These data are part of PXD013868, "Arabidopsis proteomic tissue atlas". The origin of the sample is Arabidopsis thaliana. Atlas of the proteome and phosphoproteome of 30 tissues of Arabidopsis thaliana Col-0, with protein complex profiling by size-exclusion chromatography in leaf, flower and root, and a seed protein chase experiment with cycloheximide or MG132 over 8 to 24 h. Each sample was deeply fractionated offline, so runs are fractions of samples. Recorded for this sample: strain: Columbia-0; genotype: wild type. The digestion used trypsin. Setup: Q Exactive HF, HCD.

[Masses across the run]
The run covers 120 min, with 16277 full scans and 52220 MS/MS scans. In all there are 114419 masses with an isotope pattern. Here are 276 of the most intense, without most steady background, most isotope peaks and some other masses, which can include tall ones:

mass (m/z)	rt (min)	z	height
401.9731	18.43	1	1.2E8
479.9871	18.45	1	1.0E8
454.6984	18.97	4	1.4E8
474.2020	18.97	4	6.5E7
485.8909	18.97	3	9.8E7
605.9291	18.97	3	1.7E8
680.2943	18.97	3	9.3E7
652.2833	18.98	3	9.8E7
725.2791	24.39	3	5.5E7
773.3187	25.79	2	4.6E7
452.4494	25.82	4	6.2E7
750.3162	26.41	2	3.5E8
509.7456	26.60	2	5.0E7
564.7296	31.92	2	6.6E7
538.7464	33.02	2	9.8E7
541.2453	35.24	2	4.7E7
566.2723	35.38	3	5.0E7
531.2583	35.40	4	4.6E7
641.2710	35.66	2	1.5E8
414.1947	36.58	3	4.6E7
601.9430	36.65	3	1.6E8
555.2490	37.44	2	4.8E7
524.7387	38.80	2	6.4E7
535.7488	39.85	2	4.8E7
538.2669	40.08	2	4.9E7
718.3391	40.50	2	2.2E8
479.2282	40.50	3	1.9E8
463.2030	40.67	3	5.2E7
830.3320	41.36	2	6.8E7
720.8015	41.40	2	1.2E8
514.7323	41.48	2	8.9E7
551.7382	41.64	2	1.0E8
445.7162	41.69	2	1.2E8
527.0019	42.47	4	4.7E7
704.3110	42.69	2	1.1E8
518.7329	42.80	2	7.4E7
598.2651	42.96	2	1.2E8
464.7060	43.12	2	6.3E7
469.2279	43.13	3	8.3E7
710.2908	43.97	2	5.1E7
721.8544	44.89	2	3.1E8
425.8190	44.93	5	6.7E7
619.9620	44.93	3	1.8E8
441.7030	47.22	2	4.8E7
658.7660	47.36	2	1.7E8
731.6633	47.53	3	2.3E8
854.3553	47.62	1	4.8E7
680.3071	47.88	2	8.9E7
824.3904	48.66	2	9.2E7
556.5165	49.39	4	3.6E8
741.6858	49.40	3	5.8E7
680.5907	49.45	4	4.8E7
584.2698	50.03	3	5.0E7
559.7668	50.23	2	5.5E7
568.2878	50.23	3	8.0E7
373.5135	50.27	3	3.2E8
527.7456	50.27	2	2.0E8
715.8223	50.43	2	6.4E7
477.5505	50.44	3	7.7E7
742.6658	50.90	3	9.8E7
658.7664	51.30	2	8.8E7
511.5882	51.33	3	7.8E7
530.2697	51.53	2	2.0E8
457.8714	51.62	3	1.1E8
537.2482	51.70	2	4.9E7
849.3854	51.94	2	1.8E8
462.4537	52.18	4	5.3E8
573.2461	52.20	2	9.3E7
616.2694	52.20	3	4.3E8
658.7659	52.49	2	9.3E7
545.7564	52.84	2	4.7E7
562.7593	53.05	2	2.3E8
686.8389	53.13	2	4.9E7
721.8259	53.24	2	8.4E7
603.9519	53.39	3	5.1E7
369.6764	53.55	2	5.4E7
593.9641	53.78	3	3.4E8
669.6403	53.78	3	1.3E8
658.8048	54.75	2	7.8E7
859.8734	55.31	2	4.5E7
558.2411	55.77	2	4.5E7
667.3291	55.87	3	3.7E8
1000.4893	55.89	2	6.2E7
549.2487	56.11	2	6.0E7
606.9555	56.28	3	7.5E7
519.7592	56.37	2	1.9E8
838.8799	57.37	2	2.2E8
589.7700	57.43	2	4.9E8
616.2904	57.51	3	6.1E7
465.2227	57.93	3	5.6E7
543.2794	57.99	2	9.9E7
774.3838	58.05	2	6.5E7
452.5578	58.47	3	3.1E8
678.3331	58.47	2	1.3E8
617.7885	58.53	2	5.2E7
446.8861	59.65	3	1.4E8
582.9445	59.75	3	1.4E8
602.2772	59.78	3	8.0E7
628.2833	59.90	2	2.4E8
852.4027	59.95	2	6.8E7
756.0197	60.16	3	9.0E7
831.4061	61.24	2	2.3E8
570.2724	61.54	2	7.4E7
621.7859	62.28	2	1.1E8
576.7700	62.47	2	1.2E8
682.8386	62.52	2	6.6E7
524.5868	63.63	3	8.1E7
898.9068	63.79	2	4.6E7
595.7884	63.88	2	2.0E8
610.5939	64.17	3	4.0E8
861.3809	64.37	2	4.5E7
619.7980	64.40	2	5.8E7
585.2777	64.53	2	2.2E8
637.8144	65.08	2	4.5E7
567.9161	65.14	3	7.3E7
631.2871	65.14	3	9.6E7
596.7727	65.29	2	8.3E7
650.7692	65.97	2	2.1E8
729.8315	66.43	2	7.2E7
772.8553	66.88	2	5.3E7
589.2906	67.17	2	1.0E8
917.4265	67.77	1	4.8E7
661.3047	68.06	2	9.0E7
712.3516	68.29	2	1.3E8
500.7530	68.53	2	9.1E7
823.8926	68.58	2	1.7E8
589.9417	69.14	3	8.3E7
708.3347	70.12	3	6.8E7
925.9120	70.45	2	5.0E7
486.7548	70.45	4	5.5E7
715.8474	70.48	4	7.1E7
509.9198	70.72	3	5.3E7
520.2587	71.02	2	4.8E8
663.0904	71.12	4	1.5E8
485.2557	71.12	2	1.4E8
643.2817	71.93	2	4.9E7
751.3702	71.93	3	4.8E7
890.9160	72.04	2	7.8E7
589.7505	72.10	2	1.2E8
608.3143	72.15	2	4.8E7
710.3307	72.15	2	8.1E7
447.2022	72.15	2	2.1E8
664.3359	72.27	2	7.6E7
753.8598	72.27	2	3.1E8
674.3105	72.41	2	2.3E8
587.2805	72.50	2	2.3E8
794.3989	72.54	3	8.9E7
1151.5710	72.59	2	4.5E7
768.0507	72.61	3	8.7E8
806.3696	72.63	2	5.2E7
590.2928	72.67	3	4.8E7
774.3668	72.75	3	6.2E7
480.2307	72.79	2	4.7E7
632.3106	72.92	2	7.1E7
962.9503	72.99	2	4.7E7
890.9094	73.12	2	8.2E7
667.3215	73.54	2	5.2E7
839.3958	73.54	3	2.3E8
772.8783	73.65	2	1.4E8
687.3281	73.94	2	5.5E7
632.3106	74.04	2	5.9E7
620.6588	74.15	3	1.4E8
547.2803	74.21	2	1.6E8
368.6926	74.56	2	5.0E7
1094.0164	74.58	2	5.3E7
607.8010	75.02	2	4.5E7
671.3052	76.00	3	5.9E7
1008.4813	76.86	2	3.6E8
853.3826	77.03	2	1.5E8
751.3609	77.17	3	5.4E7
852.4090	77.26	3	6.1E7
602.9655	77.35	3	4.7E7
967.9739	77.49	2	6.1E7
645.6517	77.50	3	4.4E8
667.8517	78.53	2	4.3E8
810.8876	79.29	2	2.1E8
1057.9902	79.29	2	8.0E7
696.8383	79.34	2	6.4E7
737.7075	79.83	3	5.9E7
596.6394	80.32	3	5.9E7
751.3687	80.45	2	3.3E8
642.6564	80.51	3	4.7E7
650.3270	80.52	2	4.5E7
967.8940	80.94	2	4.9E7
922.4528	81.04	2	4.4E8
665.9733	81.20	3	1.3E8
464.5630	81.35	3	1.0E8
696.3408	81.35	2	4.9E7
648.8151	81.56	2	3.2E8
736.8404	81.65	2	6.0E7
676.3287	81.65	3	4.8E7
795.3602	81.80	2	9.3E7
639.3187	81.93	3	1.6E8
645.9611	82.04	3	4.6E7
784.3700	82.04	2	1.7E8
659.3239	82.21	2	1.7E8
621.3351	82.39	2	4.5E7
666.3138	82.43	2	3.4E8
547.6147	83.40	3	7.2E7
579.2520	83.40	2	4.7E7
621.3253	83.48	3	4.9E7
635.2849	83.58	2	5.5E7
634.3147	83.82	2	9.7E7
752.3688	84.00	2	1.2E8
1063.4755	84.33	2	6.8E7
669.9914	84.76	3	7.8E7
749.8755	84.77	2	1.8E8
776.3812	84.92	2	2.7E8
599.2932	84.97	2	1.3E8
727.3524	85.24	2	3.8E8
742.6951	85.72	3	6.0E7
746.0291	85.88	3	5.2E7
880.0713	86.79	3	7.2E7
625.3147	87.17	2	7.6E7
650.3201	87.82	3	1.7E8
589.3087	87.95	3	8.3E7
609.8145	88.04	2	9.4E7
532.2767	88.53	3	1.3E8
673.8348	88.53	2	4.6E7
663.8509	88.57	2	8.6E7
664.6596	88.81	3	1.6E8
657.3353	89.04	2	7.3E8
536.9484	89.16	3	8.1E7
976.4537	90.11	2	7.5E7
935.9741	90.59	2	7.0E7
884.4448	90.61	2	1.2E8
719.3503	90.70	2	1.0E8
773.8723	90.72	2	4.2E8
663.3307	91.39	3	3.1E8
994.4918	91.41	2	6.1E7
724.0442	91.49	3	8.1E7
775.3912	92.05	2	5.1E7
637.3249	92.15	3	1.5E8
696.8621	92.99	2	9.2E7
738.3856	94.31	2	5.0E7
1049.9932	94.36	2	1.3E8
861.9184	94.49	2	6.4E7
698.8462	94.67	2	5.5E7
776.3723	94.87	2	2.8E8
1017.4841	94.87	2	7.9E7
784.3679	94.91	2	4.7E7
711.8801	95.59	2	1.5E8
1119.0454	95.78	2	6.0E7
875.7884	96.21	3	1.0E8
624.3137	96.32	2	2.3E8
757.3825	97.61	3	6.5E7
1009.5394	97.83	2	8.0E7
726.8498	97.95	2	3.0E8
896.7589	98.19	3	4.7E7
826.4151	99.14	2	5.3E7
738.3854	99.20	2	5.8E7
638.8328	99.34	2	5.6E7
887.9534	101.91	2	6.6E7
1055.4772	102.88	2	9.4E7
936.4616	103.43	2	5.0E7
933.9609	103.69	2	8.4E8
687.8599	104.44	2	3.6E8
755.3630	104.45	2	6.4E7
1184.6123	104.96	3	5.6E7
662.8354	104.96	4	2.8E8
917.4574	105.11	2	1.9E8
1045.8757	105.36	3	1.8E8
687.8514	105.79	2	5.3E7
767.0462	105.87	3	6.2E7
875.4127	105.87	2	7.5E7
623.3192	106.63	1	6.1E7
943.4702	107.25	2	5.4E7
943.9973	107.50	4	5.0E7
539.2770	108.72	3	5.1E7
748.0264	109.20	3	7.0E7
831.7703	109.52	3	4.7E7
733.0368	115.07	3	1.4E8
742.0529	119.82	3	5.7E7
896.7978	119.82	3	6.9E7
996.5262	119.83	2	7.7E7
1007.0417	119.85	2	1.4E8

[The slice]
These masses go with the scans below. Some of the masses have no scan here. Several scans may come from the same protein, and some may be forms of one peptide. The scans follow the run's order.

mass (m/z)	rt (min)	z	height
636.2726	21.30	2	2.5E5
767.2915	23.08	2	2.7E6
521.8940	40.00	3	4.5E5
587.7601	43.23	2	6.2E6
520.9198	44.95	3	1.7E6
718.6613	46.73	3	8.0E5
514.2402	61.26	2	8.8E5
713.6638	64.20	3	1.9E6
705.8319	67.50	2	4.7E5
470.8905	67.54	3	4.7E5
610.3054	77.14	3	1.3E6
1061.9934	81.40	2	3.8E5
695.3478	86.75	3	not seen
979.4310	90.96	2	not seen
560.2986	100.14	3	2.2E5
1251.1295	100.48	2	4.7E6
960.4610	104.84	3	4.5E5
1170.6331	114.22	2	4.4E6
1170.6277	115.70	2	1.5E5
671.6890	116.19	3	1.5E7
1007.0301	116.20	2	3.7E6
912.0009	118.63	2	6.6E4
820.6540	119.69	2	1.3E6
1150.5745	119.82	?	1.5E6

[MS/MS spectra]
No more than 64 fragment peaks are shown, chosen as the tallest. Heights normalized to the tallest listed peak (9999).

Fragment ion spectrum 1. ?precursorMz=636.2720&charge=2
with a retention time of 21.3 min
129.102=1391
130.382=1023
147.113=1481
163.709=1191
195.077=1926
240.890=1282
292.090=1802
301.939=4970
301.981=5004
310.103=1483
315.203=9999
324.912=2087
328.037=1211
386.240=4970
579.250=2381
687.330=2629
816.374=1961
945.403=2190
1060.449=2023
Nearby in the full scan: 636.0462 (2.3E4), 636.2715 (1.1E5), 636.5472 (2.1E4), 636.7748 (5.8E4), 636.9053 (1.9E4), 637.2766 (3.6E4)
Possible identities:
- NPDEEDGEAPAK, 0.99
From: IQ domain-containing protein IQM6 (IQM6, Q9M2G8)
Annotation:
m/z 147.113: y1 +K
m/z 315.203: y3 +PA
m/z 386.240: y4 +A
m/z 687.330: y7 +DGE
m/z 816.374: y8 +E
m/z 945.403: y9 +E
m/z 1060.449: y10 +D
m/z 579.250: y11²⁺ +P
m/z 129.102: y1-H2O
m/z 195.077: b2-NH3
m/z 310.103: b3-NH3

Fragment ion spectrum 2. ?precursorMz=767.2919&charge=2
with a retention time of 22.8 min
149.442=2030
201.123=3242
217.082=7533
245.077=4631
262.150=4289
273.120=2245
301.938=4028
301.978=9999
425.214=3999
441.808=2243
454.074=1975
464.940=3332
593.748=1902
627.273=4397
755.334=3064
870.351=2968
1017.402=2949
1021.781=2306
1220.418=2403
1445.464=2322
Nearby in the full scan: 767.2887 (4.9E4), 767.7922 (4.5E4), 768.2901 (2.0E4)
Possible identities:
- DESGQM(ox)DQSDYSR, 0.99
From: Probable dolichyl-diphosphooligosaccharide--protein glycosyltransferase subunit 3B (OST3B, Q9SYB5)
Annotation:
m/z 262.150: y2 +SR
m/z 425.214: y3 +Y
m/z 627.273: y5 +SD
m/z 755.334: y6 +Q
m/z 870.351: y7 +D
m/z 1017.402: y8 +M(ox)
m/z 245.077: b2 +DE
m/z 217.082: a2
m/z 273.120: internal-SGQ

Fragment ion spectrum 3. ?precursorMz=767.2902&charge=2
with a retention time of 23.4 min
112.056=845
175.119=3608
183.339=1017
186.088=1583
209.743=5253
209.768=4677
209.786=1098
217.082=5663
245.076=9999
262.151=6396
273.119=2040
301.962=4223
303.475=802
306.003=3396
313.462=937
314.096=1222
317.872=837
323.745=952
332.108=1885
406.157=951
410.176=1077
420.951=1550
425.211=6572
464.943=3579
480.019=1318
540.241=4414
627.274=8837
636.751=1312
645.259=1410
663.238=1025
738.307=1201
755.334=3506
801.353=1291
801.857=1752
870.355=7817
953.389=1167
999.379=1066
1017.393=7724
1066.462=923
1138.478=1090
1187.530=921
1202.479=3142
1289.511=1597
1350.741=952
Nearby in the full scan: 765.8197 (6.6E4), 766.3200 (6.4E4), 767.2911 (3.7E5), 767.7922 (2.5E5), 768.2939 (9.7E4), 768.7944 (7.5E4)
Same precursor as scan 2. Shared peaks include that scan's b2, y2, y3, y5, y6, y7 and y8.
Possible identities:
- DESGQM(ox)DQSDYSR, 0.99
From: Probable dolichyl-diphosphooligosaccharide--protein glycosyltransferase subunit 3B (OST3B, Q9SYB5)
Annotation:
m/z 175.119: y1 +R
m/z 262.151: y2 +S
m/z 425.211: y3 +Y
m/z 540.241: y4 +D
m/z 627.274: y5 +S
m/z 755.334: y6 +Q
m/z 870.355: y7 +D
m/z 1017.393: y8 +M(ox)
m/z 1202.479: y10 +GQ
m/z 1289.511: y11 +S
m/z 645.259: y11²⁺
m/z 245.076: b2 +DE
m/z 332.108: b3 +S
m/z 738.307: y6-NH3
m/z 953.389: y8-CH4SO
m/z 999.379: y8-H2O
m/z 1138.478: y10-CH4SO
m/z 636.751: y11-NH3²⁺
m/z 314.096: b3-H2O
m/z 217.082: a2
m/z 186.088: internal-GQ
m/z 273.119: internal-SGQ

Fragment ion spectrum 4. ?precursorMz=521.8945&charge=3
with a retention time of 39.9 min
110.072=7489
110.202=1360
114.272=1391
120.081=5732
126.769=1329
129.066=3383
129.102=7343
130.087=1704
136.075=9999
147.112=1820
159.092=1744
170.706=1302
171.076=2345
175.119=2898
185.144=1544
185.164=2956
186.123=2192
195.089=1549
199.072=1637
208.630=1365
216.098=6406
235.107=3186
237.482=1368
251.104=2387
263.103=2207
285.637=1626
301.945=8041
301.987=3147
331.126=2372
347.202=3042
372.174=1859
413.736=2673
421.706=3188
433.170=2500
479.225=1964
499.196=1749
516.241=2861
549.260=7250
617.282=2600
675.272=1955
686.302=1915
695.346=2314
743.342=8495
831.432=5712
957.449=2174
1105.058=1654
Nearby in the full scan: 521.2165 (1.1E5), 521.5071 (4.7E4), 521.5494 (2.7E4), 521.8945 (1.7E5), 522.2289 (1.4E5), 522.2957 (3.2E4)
Possible identities:
- TNDFEDVGHSDTAR, 0.99
From: Cytochrome b5 isoform E (CYTB5-E, Q42342)
Annotation:
m/z 175.119: y1 +R
m/z 347.202: y3 +TA
m/z 549.260: y5 +SD
m/z 743.342: y7 +GH
m/z 372.174: y7²⁺
m/z 421.706: y8²⁺ +V
m/z 957.449: y9 +D
m/z 479.225: y9²⁺
m/z 617.282: y11²⁺ +FE
m/z 216.098: b2 +TN
m/z 331.126: b3 +D
m/z 199.072: b2-NH3
m/z 499.196: b9-H2O²⁺
m/z 195.089: internal-GH
m/z 235.107: internal-DF-CO
m/z 263.103: internal-DF
m/z 110.072: imm H
m/z 120.081: imm F

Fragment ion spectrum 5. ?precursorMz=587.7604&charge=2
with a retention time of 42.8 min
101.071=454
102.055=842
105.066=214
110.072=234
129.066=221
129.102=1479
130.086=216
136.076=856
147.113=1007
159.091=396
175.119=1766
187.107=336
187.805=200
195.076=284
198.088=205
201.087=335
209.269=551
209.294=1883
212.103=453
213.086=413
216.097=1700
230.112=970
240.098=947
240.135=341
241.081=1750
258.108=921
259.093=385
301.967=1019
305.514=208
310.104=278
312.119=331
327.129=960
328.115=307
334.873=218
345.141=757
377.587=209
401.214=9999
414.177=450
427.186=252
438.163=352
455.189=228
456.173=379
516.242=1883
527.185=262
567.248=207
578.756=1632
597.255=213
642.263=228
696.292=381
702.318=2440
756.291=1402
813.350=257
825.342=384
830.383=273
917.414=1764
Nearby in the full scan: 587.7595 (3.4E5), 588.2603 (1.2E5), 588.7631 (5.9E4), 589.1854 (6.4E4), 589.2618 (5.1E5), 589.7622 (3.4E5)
Possible identities:
- QESQWDPER, 0.99
From: Monosaccharide-sensing protein 3 (MSSP3, Q9SD00)
Annotation:
m/z 175.119: y1 +R
m/z 401.214: y3 +PE
m/z 516.242: y4 +D
m/z 702.318: y5 +W
m/z 830.383: y6 +Q
m/z 917.414: y7 +S
m/z 258.108: b2 +QE
m/z 345.141: b3 +S
m/z 813.350: y6-NH3
m/z 240.098: b2-H2O
m/z 241.081: b2-NH3
m/z 327.129: b3-H2O
m/z 328.115: b3-NH3
m/z 455.189: b4-H2O
m/z 456.173: b4-NH3
m/z 756.291: b6-H2O
m/z 101.071: a1
m/z 230.112: a2
m/z 578.756: precursor-H2O²⁺
m/z 198.088: internal-SQ-H2O
m/z 213.086: internal-DP
m/z 216.097: internal-SQ
m/z 102.055: imm E
m/z 159.091: imm W

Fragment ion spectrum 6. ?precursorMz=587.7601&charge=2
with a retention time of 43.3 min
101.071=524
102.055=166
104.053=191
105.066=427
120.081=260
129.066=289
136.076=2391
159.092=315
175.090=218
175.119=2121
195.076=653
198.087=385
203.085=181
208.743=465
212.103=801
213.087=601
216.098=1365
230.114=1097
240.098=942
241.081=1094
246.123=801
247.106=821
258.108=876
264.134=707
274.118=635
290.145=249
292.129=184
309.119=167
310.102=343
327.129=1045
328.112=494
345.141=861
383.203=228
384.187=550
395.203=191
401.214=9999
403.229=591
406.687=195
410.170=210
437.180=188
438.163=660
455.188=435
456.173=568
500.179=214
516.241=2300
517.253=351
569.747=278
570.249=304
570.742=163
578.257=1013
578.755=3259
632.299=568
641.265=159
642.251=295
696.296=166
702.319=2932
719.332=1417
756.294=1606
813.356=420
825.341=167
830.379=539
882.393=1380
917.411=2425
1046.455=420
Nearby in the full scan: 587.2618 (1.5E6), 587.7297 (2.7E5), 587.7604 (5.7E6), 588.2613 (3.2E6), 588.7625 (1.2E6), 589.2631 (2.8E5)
The same precursor as scan 5. Shared peaks include scan 5's b2, b3, y1, y3, y4, y5, y6 and y7.
Possible identities:
- QESQWDPER, 0.99
From: Monosaccharide-sensing protein 3 (MSSP3, Q9SD00)
Annotation:
m/z 175.119: y1 +R
m/z 401.214: y3 +PE
m/z 516.241: y4 +D
m/z 702.319: y5 +W
m/z 830.379: y6 +Q
m/z 917.411: y7 +S
m/z 1046.455: y8 +E
m/z 258.108: b2 +QE
m/z 345.141: b3 +S
m/z 383.203: y3-H2O
m/z 384.187: y3-NH3
m/z 813.356: y6-NH3
m/z 406.687: y6-H2O²⁺
m/z 240.098: b2-H2O
m/z 241.081: b2-NH3
m/z 327.129: b3-H2O
m/z 328.112: b3-NH3
m/z 455.188: b4-H2O
m/z 456.173: b4-NH3
m/z 641.265: b5-H2O
m/z 642.251: b5-NH3
m/z 756.294: b6-H2O
m/z 101.071: a1
m/z 230.114: a2
m/z 578.755: precursor-H2O²⁺
m/z 198.087: internal-SQ-H2O
m/z 213.087: internal-DP
m/z 216.098: internal-SQ
m/z 102.055: imm E
m/z 159.092: imm W

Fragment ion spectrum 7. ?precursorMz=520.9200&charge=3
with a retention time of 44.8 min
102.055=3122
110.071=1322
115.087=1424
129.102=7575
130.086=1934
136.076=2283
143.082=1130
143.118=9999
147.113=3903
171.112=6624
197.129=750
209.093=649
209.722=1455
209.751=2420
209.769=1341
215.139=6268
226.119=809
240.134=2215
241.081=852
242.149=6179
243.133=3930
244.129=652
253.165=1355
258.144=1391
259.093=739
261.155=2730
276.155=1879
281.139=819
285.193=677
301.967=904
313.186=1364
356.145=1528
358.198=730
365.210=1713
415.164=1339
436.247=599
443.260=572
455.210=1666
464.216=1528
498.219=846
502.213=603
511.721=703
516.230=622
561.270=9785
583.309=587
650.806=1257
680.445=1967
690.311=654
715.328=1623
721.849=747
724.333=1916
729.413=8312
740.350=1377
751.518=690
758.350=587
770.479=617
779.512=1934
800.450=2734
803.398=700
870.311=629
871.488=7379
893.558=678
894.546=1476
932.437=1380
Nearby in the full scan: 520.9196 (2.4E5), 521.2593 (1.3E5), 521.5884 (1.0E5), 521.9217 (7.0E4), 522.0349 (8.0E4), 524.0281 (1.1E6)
Possible identities:
- IEEEKELEPGMEK, 0.99
From: Ankyrin repeat family protein (At3g09550, A0A1I9LLR6)
Annotation:
m/z 147.113: y1 +K
m/z 276.155: y2 +E
m/z 464.216: y4 +GM
m/z 561.270: y5 +P
m/z 281.139: y5²⁺
m/z 690.311: y6 +E
m/z 803.398: y7 +L
m/z 932.437: y8 +E
m/z 724.333: y12²⁺
m/z 243.133: b2 +IE
m/z 758.350: b6
m/z 129.102: y1-H2O
m/z 130.086: y1-NH3
m/z 258.144: y2-H2O
m/z 650.806: y11-H2O²⁺
m/z 715.328: y12-H2O²⁺
m/z 740.350: b6-H2O
m/z 215.139: a2
m/z 415.164: internal-EPGM
m/z 516.230: internal-EEEK
m/z 102.055: imm E

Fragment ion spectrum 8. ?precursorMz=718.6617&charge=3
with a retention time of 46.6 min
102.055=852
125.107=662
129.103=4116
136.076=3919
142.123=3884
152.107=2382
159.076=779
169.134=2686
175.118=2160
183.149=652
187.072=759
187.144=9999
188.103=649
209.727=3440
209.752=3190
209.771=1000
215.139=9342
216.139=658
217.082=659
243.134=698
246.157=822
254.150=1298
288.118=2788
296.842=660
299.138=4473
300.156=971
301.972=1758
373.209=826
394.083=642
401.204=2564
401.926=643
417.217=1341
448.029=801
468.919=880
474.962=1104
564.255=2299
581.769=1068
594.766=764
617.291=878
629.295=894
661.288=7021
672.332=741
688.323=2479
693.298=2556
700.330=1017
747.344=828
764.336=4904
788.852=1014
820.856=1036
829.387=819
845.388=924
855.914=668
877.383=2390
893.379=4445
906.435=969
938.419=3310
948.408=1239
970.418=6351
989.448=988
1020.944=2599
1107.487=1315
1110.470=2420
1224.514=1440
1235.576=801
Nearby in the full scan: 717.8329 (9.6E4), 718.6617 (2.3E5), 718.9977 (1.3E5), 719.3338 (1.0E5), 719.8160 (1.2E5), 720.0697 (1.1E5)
Possible identities:
- LTGEIEEM(ox)KDVEAEM(ox)NQR, 0.99
From: Peroxisomal and mitochondrial division factor 1 (PMD1, Q9LXR8)
Annotation:
m/z 175.118: y1 +R
m/z 417.217: y3 +NQ
m/z 564.255: y4 +M(ox)
m/z 693.298: y5 +E
m/z 764.336: y6 +A
m/z 893.379: y7 +E
m/z 1107.487: y9 +DV
m/z 1235.576: y10 +K
m/z 820.856: y13²⁺ +EEM(ox)
m/z 877.383: y14²⁺ +I
m/z 970.418: y16²⁺ +GE
m/z 1020.944: y17²⁺ +T
m/z 215.139: b2 +LT
m/z 401.204: b4 +GE
m/z 581.769: b10²⁺
m/z 788.852: y13-CH4SO²⁺
m/z 845.388: y14-CH4SO²⁺
m/z 938.419: y16-CH4SO²⁺
m/z 254.150: b3-H2O
m/z 187.144: a2
m/z 373.209: a4
m/z 159.076: internal-TG
m/z 187.072: internal-GE
m/z 243.134: internal-EI
m/z 288.118: internal-TGE
m/z 300.156: internal-GEI
m/z 102.055: imm E

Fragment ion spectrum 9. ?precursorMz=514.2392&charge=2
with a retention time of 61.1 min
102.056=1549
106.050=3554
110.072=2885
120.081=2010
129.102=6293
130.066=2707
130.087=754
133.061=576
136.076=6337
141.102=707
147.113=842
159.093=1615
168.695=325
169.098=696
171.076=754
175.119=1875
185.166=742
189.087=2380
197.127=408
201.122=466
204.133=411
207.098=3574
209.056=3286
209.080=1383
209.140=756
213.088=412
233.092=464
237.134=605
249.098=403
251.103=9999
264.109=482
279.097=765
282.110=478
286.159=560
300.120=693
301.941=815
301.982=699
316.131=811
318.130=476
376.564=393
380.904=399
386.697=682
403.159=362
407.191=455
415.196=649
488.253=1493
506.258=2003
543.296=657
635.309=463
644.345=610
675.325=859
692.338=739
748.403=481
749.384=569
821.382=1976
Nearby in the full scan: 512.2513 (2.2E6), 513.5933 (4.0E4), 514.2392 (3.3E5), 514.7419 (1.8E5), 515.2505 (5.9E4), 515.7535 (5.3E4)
Possible identities:
- DYKVWETS, 0.99
From: Alpha-amylase 3, chloroplastic (AMY3, Q94A41)
Annotation:
m/z 106.050: y1 +S
m/z 207.098: y2 +T
m/z 749.384: y6
m/z 279.097: b2 +DY
m/z 407.191: b3 +K
m/z 506.258: b4 +V
m/z 692.338: b5 +W
m/z 821.382: b6 +E
m/z 189.087: y2-H2O
m/z 318.130: y3-H2O
m/z 488.253: b4-H2O
m/z 251.103: a2
m/z 316.131: internal-WE
m/z 415.196: internal-VWE
m/z 543.296: internal-KVWE
m/z 102.056: imm E
m/z 136.076: imm Y
m/z 159.093: imm W

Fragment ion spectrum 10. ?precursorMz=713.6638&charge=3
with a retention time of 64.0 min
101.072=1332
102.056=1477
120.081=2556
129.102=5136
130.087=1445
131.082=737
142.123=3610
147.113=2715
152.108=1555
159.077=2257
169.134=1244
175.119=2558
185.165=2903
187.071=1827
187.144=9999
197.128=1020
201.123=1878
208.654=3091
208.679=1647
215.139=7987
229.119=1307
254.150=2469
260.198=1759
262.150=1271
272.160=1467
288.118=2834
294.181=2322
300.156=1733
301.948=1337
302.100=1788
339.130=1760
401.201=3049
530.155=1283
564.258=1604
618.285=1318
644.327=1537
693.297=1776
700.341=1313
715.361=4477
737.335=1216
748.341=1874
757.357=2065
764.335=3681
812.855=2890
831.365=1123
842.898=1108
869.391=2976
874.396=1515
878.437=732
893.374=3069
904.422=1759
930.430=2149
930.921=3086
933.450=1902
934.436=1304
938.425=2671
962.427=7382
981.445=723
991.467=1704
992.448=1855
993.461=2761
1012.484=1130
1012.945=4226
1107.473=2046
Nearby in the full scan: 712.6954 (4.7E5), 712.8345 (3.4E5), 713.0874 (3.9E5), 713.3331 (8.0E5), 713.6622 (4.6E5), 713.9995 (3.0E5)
Possible identities:
- LTGEIEEMKDVEAEM(ox)NQR via the M+1 peak, 0.99
From: Peroxisomal and mitochondrial division factor 1 (PMD1, Q9LXR8)
Annotation:
m/z 175.119: y1 +R
m/z 564.258: y4 +M(ox)NQ
m/z 693.297: y5 +E
m/z 764.335: y6 +A
m/z 893.374: y7 +E
m/z 992.448: y8 +V
m/z 1107.473: y9 +D
m/z 618.285: y10²⁺ +K
m/z 748.341: y12²⁺ +EM
m/z 812.855: y13²⁺ +E
m/z 869.391: y14²⁺ +I
m/z 962.427: y16²⁺ +GE
m/z 1012.945: y17²⁺ +T
m/z 215.139: b2 +LT
m/z 272.160: b3 +G
m/z 401.201: b4 +E
m/z 700.341: y6-CH4SO
m/z 930.430: y16-CH4SO²⁺
m/z 197.128: b2-H2O
m/z 254.150: b3-H2O
m/z 187.144: a2
m/z 131.082: internal-TG-CO
m/z 159.077: internal-TG
m/z 187.071: internal-GE
m/z 201.123: internal-VE-CO
m/z 229.119: internal-VE
m/z 288.118: internal-TGE
m/z 300.156: internal-GEI
m/z 101.072: imm Q
m/z 102.056: imm E

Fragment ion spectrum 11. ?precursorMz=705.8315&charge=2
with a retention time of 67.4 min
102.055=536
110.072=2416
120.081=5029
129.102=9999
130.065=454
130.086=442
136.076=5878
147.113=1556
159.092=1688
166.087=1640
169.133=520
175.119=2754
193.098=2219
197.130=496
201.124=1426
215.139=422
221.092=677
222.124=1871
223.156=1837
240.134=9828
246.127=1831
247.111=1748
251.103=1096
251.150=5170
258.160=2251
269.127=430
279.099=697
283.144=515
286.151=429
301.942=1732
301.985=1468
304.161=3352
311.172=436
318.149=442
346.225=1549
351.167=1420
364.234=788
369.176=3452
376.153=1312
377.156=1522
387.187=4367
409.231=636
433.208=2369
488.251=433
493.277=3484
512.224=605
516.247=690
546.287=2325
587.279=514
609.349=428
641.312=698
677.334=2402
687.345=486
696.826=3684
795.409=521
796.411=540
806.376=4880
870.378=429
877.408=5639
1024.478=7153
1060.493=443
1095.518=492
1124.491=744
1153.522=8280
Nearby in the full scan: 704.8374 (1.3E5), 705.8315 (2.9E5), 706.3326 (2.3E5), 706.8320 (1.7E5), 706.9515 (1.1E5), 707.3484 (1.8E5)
Possible identities:
- EKEFAEMLEER, 0.99
From: Golgin candidate 4 (GC4, Q8VYU6)
Annotation:
m/z 175.119: y1 +R
m/z 304.161: y2 +E
m/z 433.208: y3 +E
m/z 546.287: y4 +L
m/z 677.334: y5 +M
m/z 806.376: y6 +E
m/z 877.408: y7 +A
m/z 1024.478: y8 +F
m/z 1153.522: y9 +E
m/z 641.312: y10²⁺ +K
m/z 387.187: b3 +EKE
m/z 286.151: y2-H2O
m/z 240.134: b2-H2O
m/z 369.176: b3-H2O
m/z 516.247: b4-H2O
m/z 587.279: b5-H2O
m/z 102.055: a1
m/z 696.826: precursor-H2O²⁺
m/z 120.081: imm F

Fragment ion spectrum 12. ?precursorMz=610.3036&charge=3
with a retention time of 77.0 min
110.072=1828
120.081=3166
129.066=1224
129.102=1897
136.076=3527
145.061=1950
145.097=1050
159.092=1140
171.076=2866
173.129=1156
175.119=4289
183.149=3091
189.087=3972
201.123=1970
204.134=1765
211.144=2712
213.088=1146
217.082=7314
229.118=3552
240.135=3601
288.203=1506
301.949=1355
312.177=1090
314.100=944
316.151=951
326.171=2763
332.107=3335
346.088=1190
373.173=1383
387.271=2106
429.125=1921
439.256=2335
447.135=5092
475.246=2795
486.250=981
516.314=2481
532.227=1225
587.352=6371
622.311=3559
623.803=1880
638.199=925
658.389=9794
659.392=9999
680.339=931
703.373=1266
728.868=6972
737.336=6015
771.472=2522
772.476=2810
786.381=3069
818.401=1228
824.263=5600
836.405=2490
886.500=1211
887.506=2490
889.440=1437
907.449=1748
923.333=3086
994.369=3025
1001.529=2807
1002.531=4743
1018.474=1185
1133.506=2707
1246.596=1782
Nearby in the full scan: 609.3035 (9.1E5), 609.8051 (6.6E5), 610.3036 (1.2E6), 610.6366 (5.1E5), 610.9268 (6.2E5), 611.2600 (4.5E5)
Possible identities:
- GSIDPLLDEADIDRDGK, 0.99
From: Calcium-dependent protein kinase 28 (CPK28, Q9FKW4)
Annotation:
m/z 204.134: y2 +GK
m/z 703.373: y6
m/z 818.401: y7 +D
m/z 889.440: y8 +A
m/z 1018.474: y9 +E
m/z 1133.506: y10 +D
m/z 1246.596: y11 +L
m/z 623.803: y11²⁺
m/z 680.339: y12²⁺ +L
m/z 728.868: y13²⁺ +P
m/z 786.381: y14²⁺ +D
m/z 145.061: b2 +GS
m/z 373.173: b4 +ID
m/z 129.102: y1-H2O
m/z 240.135: b3-H2O
Likely interfering peptide: TDDDLAAEVLR (2+, m/z 609.30): y1 175.119, b2 217.082, y2 288.203, b3 332.107, y3 387.271, b4 447.135, y4 516.314, y5 587.352, y6 658.389, y7 771.472, y8 886.500, y9 1001.529

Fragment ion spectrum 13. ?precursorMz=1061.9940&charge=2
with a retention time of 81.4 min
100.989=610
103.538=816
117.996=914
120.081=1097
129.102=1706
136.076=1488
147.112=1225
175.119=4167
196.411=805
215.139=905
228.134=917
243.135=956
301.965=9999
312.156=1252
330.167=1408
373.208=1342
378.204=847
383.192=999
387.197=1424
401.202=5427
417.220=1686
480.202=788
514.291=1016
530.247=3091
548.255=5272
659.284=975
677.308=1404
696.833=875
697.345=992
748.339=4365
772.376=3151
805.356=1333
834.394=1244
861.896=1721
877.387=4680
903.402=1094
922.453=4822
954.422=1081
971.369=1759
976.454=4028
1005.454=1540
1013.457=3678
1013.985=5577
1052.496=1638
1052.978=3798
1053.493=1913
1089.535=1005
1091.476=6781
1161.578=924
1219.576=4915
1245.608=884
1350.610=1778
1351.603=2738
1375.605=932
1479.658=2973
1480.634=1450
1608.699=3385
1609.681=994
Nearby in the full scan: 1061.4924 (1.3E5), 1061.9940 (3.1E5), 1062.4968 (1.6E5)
Possible identities:
- LTGEIEEMKDVEAEMNQR via the M+1 peak, 0.99
From: Peroxisomal and mitochondrial division factor 1 (PMD1, Q9LXR8)
Annotation:
m/z 175.119: y1 +R
m/z 417.220: y3 +NQ
m/z 548.255: y4 +M
m/z 677.308: y5 +E
m/z 748.339: y6 +A
m/z 877.387: y7 +E
m/z 976.454: y8 +V
m/z 1091.476: y9 +D
m/z 1219.576: y10 +K
m/z 1350.610: y11 +M
m/z 1479.658: y12 +E
m/z 1608.699: y13 +E
m/z 954.422: y16²⁺ +GEI
m/z 215.139: b2 +LT
m/z 401.202: b4 +GE
m/z 514.291: b5 +I
m/z 772.376: b7 +EE
m/z 903.402: b8 +M
m/z 1245.608: b11 +KDV
m/z 530.247: y4-H2O
m/z 659.284: y5-H2O
m/z 383.192: b4-H2O
m/z 373.208: a4
m/z 1052.496: precursor-H2O²⁺
m/z 1052.978: precursor-NH3²⁺
m/z 243.135: internal-EI
m/z 1351.603: y11 M+1

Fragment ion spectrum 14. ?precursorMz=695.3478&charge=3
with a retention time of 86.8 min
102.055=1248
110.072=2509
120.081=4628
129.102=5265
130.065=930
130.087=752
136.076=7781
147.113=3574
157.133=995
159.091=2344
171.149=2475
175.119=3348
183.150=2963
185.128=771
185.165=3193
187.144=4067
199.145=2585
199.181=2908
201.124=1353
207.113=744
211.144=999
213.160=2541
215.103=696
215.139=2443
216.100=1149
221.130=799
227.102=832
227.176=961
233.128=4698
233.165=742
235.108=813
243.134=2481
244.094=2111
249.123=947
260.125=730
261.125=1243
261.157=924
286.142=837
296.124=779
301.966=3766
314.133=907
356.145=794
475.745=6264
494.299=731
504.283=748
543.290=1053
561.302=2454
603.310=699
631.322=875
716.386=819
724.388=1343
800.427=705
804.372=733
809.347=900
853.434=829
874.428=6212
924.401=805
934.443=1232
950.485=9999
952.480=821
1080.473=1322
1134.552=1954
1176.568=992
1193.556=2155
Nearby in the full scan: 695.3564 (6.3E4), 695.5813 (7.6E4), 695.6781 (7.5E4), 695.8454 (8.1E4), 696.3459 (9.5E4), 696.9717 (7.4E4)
Possible identities:
- KW(kyn)EIPSEPYPEETSLFK, 0.40
- something unlisted, 0.60
From: Alpha-amylase 3, chloroplastic (AMY3, Q94A41), if the peptide is right
Annotation:
m/z 147.113: y1 +K
m/z 494.299: y4 +SLF
m/z 724.388: y6 +ET
m/z 853.434: y7 +E
m/z 950.485: y8 +P
m/z 475.745: y8²⁺
m/z 561.302: b4
m/z 874.428: b7 +PSE
m/z 1134.552: b9 +PY
m/z 129.102: y1-H2O
m/z 130.087: y1-NH3
m/z 216.100: b3-NH3²⁺
m/z 543.290: b4-H2O
m/z 183.150: internal-IP-CO
m/z 201.124: internal-SL
m/z 211.144: internal-IP
m/z 215.139: internal-EI-CO
m/z 227.102: internal-EP
m/z 233.128: internal-PY-CO
m/z 243.134: internal-EI
m/z 261.125: internal-PY
m/z 296.124: internal-PSE-H2O
m/z 314.133: internal-PSE
m/z 356.145: internal-PEE
m/z 102.055: imm E
m/z 120.081: imm F
m/z 136.076: imm Y
m/z 159.091: imm W

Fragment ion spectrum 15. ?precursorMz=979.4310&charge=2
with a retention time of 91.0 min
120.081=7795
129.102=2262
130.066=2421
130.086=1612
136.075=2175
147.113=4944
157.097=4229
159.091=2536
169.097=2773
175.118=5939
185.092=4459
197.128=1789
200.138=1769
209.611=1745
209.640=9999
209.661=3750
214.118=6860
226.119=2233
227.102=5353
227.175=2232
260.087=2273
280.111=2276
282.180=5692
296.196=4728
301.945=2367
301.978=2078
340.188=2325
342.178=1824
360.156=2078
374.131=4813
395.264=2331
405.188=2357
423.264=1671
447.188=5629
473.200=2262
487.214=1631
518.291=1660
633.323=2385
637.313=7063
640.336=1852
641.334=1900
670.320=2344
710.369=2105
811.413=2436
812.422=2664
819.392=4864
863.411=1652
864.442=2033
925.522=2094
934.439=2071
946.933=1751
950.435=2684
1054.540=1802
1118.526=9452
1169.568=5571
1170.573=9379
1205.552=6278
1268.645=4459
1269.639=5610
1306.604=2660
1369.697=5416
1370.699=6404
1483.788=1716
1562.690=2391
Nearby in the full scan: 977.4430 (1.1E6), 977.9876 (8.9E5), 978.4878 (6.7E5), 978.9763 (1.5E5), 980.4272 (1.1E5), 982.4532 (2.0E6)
Possible identities:
- SPFDGM(ox)TSPAMWDTLER via the M+1 peak, 0.99
From: ATPase GET3D, chloroplastic (GET3D, Q6DYE4)
Annotation:
m/z 175.118: y1 +R
m/z 518.291: y4 +TLE
m/z 633.323: y5 +D
m/z 819.392: y6 +W
m/z 950.435: y7 +M
m/z 1118.526: y9 +PA
m/z 1205.552: y10 +S
m/z 1306.604: y11 +T
m/z 185.092: b2 +SP
m/z 447.188: b4 +FD
m/z 157.097: a2
m/z 360.156: internal-PFD
m/z 120.081: imm F
m/z 159.091: imm W

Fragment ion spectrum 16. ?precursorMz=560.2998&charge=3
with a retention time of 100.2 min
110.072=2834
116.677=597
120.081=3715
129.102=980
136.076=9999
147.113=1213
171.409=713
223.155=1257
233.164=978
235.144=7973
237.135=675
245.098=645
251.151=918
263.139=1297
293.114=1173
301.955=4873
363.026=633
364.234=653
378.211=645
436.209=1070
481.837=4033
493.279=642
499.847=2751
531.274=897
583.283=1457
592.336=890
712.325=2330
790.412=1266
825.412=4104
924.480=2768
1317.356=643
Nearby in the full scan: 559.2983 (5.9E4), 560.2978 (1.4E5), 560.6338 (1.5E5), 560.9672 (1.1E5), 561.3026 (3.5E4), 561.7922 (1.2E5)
Possible identities:
- VYELLHVLEFSSSR, 0.99
From: Probable phospholipid-transporting ATPase 8 (ALA8, Q9LK90)
Annotation:
m/z 583.283: y5
m/z 712.325: y6 +E
m/z 825.412: y7 +L
m/z 924.480: y8 +V
m/z 531.274: y9²⁺ +H
m/z 790.412: y13²⁺
m/z 263.139: b2 +VY
m/z 378.211: b6²⁺
m/z 235.144: a2
m/z 223.155: internal-LH-CO
m/z 237.135: internal-HV
m/z 251.151: internal-LH
m/z 293.114: internal-YE
m/z 364.234: internal-LLH
m/z 493.279: internal-ELLH
m/z 110.072: imm H
m/z 120.081: imm F
m/z 136.076: imm Y

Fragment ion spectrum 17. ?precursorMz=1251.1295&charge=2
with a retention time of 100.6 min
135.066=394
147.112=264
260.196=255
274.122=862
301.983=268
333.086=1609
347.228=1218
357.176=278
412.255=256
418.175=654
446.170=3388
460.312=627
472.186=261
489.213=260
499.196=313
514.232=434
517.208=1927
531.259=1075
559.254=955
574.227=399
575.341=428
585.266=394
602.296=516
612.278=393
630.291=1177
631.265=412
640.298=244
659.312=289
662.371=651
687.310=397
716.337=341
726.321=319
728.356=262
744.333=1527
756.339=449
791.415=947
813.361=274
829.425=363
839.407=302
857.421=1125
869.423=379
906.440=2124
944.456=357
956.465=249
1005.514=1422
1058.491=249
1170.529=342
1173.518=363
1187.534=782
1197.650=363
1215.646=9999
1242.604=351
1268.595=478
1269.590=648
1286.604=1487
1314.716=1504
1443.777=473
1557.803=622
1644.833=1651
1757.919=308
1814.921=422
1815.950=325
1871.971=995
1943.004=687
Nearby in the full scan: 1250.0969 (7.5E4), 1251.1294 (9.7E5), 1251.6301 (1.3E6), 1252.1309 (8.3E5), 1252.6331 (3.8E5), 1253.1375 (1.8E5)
Possible identities:
- IC(cam)GDIAGGLSNEVPIVDESDLSLK, 0.99
From: 65-kDa microtubule-associated protein 1 (MAP65-1, Q9FLP0)
Annotation:
m/z 147.112: y1 +K
m/z 260.196: y2 +L
m/z 347.228: y3 +S
m/z 460.312: y4 +L
m/z 575.341: y5 +D
m/z 662.371: y6 +S
m/z 791.415: y7 +E
m/z 906.440: y8 +D
m/z 1005.514: y9 +V
m/z 1215.646: y11 +PI
m/z 1314.716: y12 +V
m/z 1557.803: y14 +NE
m/z 1644.833: y15 +S
m/z 1757.919: y16 +L
m/z 1814.921: y17 +G
m/z 1871.971: y18 +G
m/z 1943.004: y19 +A
m/z 274.122: b2 +IC(cam)
m/z 446.170: b4 +GD
m/z 559.254: b5 +I
m/z 630.291: b6 +A
m/z 687.310: b7 +G
m/z 744.333: b8 +G
m/z 857.421: b9 +L
m/z 944.456: b10 +S
m/z 1058.491: b11 +N
m/z 1187.534: b12 +E
m/z 1286.604: b13 +V
m/z 1197.650: y11-H2O
m/z 612.278: b6-H2O
m/z 726.321: b8-H2O
m/z 839.407: b9-H2O
m/z 1268.595: b13-H2O
m/z 1269.590: b13-NH3
m/z 418.175: a4
m/z 531.259: a5
m/z 602.296: a6
m/z 716.337: a8
m/z 829.425: a9
m/z 1242.604: precursor-NH3²⁺
m/z 333.086: internal-C(cam)GD
m/z 357.176: internal-GDIA

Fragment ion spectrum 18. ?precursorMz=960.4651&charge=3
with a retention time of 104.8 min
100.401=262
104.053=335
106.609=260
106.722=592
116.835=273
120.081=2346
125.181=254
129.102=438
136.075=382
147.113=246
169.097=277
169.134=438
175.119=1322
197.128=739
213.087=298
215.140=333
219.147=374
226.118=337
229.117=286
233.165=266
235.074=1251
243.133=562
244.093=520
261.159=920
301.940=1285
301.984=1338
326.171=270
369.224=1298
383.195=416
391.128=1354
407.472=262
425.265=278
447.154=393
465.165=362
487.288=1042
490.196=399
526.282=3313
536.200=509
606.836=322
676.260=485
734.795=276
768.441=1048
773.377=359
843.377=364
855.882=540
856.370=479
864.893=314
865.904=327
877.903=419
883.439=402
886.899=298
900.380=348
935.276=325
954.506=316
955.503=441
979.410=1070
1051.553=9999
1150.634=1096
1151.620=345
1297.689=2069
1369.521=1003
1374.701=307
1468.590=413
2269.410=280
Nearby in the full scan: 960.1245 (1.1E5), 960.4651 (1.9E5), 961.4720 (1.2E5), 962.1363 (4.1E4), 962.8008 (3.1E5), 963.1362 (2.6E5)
Possible identities:
- M(ox)STEASADGISMGDVLFVPADTEIHLR via the M+1 peak, 0.99
From: Mannose-6-phosphate isomerase 1 (PMI1, Q9M884)
Annotation:
m/z 175.119: y1 +R
m/z 425.265: y3 +HL
m/z 768.441: y6 +TEI
m/z 954.506: y8 +AD
m/z 1051.553: y9 +P
m/z 526.282: y9²⁺
m/z 1150.634: y10 +V
m/z 1297.689: y11 +F
m/z 235.074: b2 +M(ox)S
m/z 465.165: b4 +TE
m/z 536.200: b5 +A
m/z 979.410: b10
m/z 1369.521: b14
m/z 1468.590: b15 +V
m/z 261.159: y4-NH3²⁺
m/z 447.154: b4-H2O
m/z 676.260: b7-H2O
m/z 169.097: internal-PA
m/z 169.134: internal-VP-CO
m/z 197.128: internal-VP
m/z 215.140: internal-EI-CO
m/z 243.133: internal-EI
m/z 244.093: internal-ADG
m/z 383.195: internal-VPAD
m/z 391.128: internal-SMGD
m/z 104.053: imm M
m/z 120.081: imm F
m/z 955.503: y8 M+1

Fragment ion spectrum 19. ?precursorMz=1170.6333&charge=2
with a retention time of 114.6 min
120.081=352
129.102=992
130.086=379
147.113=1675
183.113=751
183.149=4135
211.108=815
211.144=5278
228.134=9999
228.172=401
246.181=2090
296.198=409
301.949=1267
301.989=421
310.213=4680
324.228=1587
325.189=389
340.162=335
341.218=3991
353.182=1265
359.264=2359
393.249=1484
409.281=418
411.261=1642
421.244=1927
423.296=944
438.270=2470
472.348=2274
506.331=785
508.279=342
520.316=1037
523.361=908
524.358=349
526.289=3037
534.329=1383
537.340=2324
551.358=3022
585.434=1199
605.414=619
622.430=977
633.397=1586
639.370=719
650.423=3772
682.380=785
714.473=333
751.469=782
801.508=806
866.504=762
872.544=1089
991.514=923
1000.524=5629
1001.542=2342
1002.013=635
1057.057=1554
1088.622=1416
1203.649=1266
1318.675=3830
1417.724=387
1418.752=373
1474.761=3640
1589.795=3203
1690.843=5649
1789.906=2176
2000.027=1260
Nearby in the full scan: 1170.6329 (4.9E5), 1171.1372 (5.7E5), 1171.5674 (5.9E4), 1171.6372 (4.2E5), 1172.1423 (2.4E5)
Possible identities:
- LNLPIVTDGVDDSEASEILLVK, 0.99
From: Probable metal-nicotianamine transporter YSL6 (YSL6, Q6R3K6)
Annotation:
m/z 147.113: y1 +K
m/z 246.181: y2 +V
m/z 359.264: y3 +L
m/z 472.348: y4 +L
m/z 585.434: y5 +I
m/z 714.473: y6 +E
m/z 801.508: y7 +S
m/z 872.544: y8 +A
m/z 1088.622: y10 +SE
m/z 1203.649: y11 +D
m/z 1318.675: y12 +D
m/z 1474.761: y14 +GV
m/z 1589.795: y15 +D
m/z 1690.843: y16 +T
m/z 1789.906: y17 +V
m/z 2000.027: y19 +PI
m/z 1000.524: y19²⁺
m/z 1057.057: y20²⁺ +L
m/z 228.134: b2 +LN
m/z 341.218: b3 +L
m/z 438.270: b4 +P
m/z 551.358: b5 +I
m/z 650.423: b6 +V
m/z 751.469: b7 +T
m/z 866.504: b8 +D
m/z 129.102: y1-H2O
m/z 130.086: y1-NH3
m/z 228.172: y2-H2O
m/z 991.514: y19-H2O²⁺
m/z 211.108: b2-NH3
m/z 421.244: b4-NH3
m/z 534.329: b5-NH3
m/z 633.397: b6-NH3
m/z 523.361: a5
m/z 622.430: a6
m/z 183.149: internal-LP-CO
m/z 211.144: internal-LP
m/z 310.213: internal-PIV
m/z 324.228: internal-LPI
m/z 325.189: internal-NLP
m/z 411.261: internal-PIVT
m/z 423.296: internal-LPIV
m/z 526.289: internal-PIVTD

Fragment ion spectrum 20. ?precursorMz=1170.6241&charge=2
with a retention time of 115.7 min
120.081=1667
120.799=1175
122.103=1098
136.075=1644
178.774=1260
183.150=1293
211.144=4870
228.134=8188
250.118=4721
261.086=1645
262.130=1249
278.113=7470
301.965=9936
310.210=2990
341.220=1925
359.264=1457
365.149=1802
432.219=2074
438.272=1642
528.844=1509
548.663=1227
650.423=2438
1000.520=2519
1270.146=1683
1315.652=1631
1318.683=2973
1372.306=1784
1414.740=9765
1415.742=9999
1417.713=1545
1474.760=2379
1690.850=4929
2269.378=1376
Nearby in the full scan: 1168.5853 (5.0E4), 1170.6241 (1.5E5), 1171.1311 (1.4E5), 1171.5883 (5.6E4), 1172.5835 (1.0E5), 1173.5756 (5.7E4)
The same precursor as scan 19. Shared peaks include that scan's b3, b4, b6, y3, y12, y14, y16 and y19²⁺.
Possible identities:
- LNLPIVTDGVDDSEASEILLVK, 0.90
From: Probable metal-nicotianamine transporter YSL6 (YSL6, Q6R3K6)
Annotation:
m/z 359.264: y3 +LVK
m/z 1318.683: y12
m/z 1474.760: y14 +GV
m/z 1690.850: y16 +TD
m/z 1000.520: y19²⁺ +PIV
m/z 228.134: b2 +LN
m/z 341.220: b3 +L
m/z 438.272: b4 +P
m/z 650.423: b6 +IV
m/z 310.210: internal-PIV

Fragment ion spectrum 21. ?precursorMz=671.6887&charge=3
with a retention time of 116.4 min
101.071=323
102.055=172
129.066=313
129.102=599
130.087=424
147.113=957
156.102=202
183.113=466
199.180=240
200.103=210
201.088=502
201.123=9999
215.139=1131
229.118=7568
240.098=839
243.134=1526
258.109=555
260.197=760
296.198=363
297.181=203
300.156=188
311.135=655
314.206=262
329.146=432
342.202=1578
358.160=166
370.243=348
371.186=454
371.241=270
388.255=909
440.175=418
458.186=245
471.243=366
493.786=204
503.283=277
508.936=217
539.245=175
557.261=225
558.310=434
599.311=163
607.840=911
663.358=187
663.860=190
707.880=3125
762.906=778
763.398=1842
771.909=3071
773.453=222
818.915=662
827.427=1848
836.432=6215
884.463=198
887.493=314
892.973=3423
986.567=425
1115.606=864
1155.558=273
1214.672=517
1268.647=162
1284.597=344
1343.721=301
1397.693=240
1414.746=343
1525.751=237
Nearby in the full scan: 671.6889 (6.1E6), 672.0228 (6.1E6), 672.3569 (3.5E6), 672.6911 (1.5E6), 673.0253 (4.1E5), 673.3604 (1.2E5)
Possible identities:
- DLIEQAEVEVDRLDQLK, 0.99
From: 65-kDa microtubule-associated protein 1 (MAP65-1, Q9FLP0) (or a close relative)
Annotation:
m/z 147.113: y1 +K
m/z 260.197: y2 +L
m/z 388.255: y3 +Q
m/z 503.283: y4 +D
m/z 887.493: y7 +DRL
m/z 986.567: y8 +V
m/z 493.786: y8²⁺
m/z 1115.606: y9 +E
m/z 558.310: y9²⁺
m/z 1214.672: y10 +V
m/z 607.840: y10²⁺
m/z 1343.721: y11 +E
m/z 1414.746: y12 +A
m/z 707.880: y12²⁺
m/z 771.909: y13²⁺ +Q
m/z 836.432: y14²⁺ +E
m/z 892.973: y15²⁺ +I
m/z 229.118: b2 +DL
m/z 342.202: b3 +I
m/z 471.243: b4 +E
m/z 1397.693: b12
m/z 129.102: y1-H2O
m/z 130.087: y1-NH3
m/z 370.243: y3-H2O
m/z 663.358: y11-H2O²⁺
m/z 762.906: y13-H2O²⁺
m/z 763.398: y13-NH3²⁺
m/z 827.427: y14-H2O²⁺
m/z 884.463: y15-NH3²⁺
m/z 201.123: a2
m/z 314.206: a3
m/z 200.103: internal-QA
m/z 201.088: internal-AE
m/z 215.139: internal-IE-CO
m/z 240.098: internal-EQ-H2O
m/z 243.134: internal-IE
m/z 258.109: internal-EQ
m/z 300.156: internal-AEV
m/z 311.135: internal-EQA-H2O
m/z 329.146: internal-EQA
m/z 358.160: internal-EVE
m/z 458.186: internal-EQAE
m/z 101.071: imm Q
m/z 102.055: imm E
m/z 663.860: y11-H2O²⁺ M+1

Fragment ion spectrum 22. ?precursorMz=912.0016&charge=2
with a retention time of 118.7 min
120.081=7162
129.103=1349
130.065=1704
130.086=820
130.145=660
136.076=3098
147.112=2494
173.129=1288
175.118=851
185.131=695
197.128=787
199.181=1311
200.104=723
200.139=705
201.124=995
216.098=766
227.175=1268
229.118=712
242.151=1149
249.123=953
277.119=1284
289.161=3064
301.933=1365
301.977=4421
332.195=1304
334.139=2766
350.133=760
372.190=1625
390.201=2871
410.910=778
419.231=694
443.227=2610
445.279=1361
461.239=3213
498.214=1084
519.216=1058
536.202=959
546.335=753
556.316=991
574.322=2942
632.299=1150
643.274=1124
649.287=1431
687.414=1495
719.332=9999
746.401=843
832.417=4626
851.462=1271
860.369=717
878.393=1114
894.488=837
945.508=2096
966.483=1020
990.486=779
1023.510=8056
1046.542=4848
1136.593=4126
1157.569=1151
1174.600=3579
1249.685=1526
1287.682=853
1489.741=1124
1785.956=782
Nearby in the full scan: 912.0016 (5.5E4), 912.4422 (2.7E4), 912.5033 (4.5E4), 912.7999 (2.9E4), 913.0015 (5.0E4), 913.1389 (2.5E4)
Possible identities:
- EFLALLLGDGTYQAALK, 0.99
From: IQ domain-containing protein IQM6 (IQM6, Q9M2G8)
Annotation:
m/z 147.112: y1 +K
m/z 851.462: y8
m/z 966.483: y9 +D
m/z 1023.510: y10 +G
m/z 1136.593: y11 +L
m/z 1249.685: y12 +L
m/z 277.119: b2 +EF
m/z 390.201: b3 +L
m/z 461.239: b4 +A
m/z 574.322: b5 +L
m/z 687.414: b6 +L
m/z 129.103: y1-H2O
m/z 130.086: y1-NH3
m/z 372.190: b3-H2O
m/z 443.227: b4-H2O
m/z 556.316: b5-H2O
m/z 249.123: a2
m/z 332.195: internal-FLA
m/z 445.279: internal-FLAL
m/z 120.081: imm F
m/z 136.076: imm Y

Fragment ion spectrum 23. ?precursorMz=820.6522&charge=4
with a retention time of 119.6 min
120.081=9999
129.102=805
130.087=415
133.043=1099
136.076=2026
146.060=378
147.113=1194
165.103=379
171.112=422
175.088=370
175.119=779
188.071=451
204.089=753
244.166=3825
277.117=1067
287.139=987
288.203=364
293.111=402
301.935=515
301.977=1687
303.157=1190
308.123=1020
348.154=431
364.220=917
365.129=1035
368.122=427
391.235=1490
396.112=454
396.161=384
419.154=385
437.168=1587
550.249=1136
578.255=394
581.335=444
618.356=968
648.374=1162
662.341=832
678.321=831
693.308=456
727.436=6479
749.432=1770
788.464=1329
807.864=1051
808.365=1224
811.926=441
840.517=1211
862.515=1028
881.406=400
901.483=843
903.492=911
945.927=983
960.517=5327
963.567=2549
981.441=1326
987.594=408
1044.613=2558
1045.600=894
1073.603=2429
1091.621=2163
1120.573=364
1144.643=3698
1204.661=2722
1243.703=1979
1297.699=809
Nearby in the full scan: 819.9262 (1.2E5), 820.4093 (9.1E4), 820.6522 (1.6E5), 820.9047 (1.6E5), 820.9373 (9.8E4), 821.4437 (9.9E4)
Possible identities:
- DDNHKPEMALAYTQFEALC(cam)GFIPLQELK via the M+1 peak, 0.90
From: Mannose-6-phosphate isomerase 1 (PMI1, Q9M884)
Annotation:
m/z 147.113: y1 +K
m/z 727.436: y6
m/z 364.220: y6²⁺
m/z 840.517: y7 +I
m/z 987.594: y8 +F
m/z 1044.613: y9 +G
m/z 1204.661: y10 +C(cam)
m/z 204.089: b5³⁺
m/z 693.308: b12²⁺
m/z 807.864: b14²⁺ +TQ
m/z 881.406: b15²⁺ +F
m/z 945.927: b16²⁺ +E
m/z 981.441: b17²⁺ +A
m/z 129.102: y1-H2O
m/z 130.087: y1-NH3
m/z 348.154: internal-FEA
m/z 365.129: internal-C(cam)GF
m/z 120.081: imm F
m/z 133.043: imm C(cam)
m/z 136.076: imm Y
m/z 808.365: b14²⁺ M+1

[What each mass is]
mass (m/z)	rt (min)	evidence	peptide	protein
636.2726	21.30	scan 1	NPDEEDGEAPAK	IQM6
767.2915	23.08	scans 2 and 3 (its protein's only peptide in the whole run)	DESGQM(ox)DQSDYSR	OST3B (rests on one peptide)
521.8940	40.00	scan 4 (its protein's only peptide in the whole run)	TNDFEDVGHSDTAR	CYTB5-E (rests on one peptide)
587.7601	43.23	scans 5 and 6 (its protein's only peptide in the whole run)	QESQWDPER	MSSP3 (rests on one peptide)
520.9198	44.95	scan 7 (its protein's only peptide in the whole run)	IEEEKELEPGMEK	Ankyrin repeat family protein (A0A1I9LLR6) (rests on one peptide)
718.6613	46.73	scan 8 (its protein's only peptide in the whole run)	LTGEIEEM(ox)KDVEAEM(ox)NQR	PMD1 (rests on one peptide)
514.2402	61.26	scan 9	DYKVWETS	AMY3
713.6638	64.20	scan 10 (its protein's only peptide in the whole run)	LTGEIEEMKDVEAEM(ox)NQR via the M+1 peak	PMD1 (rests on one peptide)
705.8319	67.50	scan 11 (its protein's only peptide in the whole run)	EKEFAEMLEER	GC4 (rests on one peptide)
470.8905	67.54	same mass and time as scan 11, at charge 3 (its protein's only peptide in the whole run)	EKEFAEMLEER	GC4 (rests on one peptide)
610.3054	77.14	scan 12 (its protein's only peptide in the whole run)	GSIDPLLDEADIDRDGK	CPK28 (rests on one peptide)
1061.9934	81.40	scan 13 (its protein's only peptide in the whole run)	LTGEIEEMKDVEAEMNQR via the M+1 peak	PMD1 (rests on one peptide)
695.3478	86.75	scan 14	KW(kyn)EIPSEPYPEETSLFK (only a guess)	AMY3, if the peptide is right
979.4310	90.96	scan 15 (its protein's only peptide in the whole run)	SPFDGM(ox)TSPAMWDTLER via the M+1 peak	GET3D (rests on one peptide)
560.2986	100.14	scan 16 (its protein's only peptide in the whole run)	VYELLHVLEFSSSR	ALA8 (rests on one peptide)
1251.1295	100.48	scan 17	IC(cam)GDIAGGLSNEVPIVDESDLSLK	MAP65-1
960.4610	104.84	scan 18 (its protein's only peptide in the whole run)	M(ox)STEASADGISMGDVLFVPADTEIHLR via the M+1 peak	PMI1 (rests on one peptide)
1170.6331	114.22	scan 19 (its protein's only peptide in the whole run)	LNLPIVTDGVDDSEASEILLVK	YSL6 (rests on one peptide)
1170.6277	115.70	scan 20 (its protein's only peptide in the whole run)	LNLPIVTDGVDDSEASEILLVK	YSL6 (rests on one peptide)
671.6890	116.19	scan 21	DLIEQAEVEVDRLDQLK	MAP65-1 (or a close relative)
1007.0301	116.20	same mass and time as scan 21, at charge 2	DLIEQAEVEVDRLDQLK	MAP65-1 (or a close relative)
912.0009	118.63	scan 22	EFLALLLGDGTYQAALK	IQM6
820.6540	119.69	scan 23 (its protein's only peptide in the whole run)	DDNHKPEMALAYTQFEALC(cam)GFIPLQELK via the M+1 peak	PMI1 (rests on one peptide)
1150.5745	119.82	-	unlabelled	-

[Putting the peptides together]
- Scans 1 and 22: 2 peptides of IQ domain-containing protein IQM6 (IQM6, Q9M2G8). These scans cover residues 85-101 and 361-372 of its 575 residues.
- Scans 17 and 21: 2 peptides of 65-kDa microtubule-associated protein 1 (MAP65-1, Q9FLP0). These scans cover residues 135-158 and 294-310 of its 587 residues. 1 of the peptides could also come from a close relative.
- Scans 18 and 23: 2 peptides of Mannose-6-phosphate isomerase 1 (PMI1, Q9M884). These scans cover residues 145-172 and 386-412 of its 432 residues.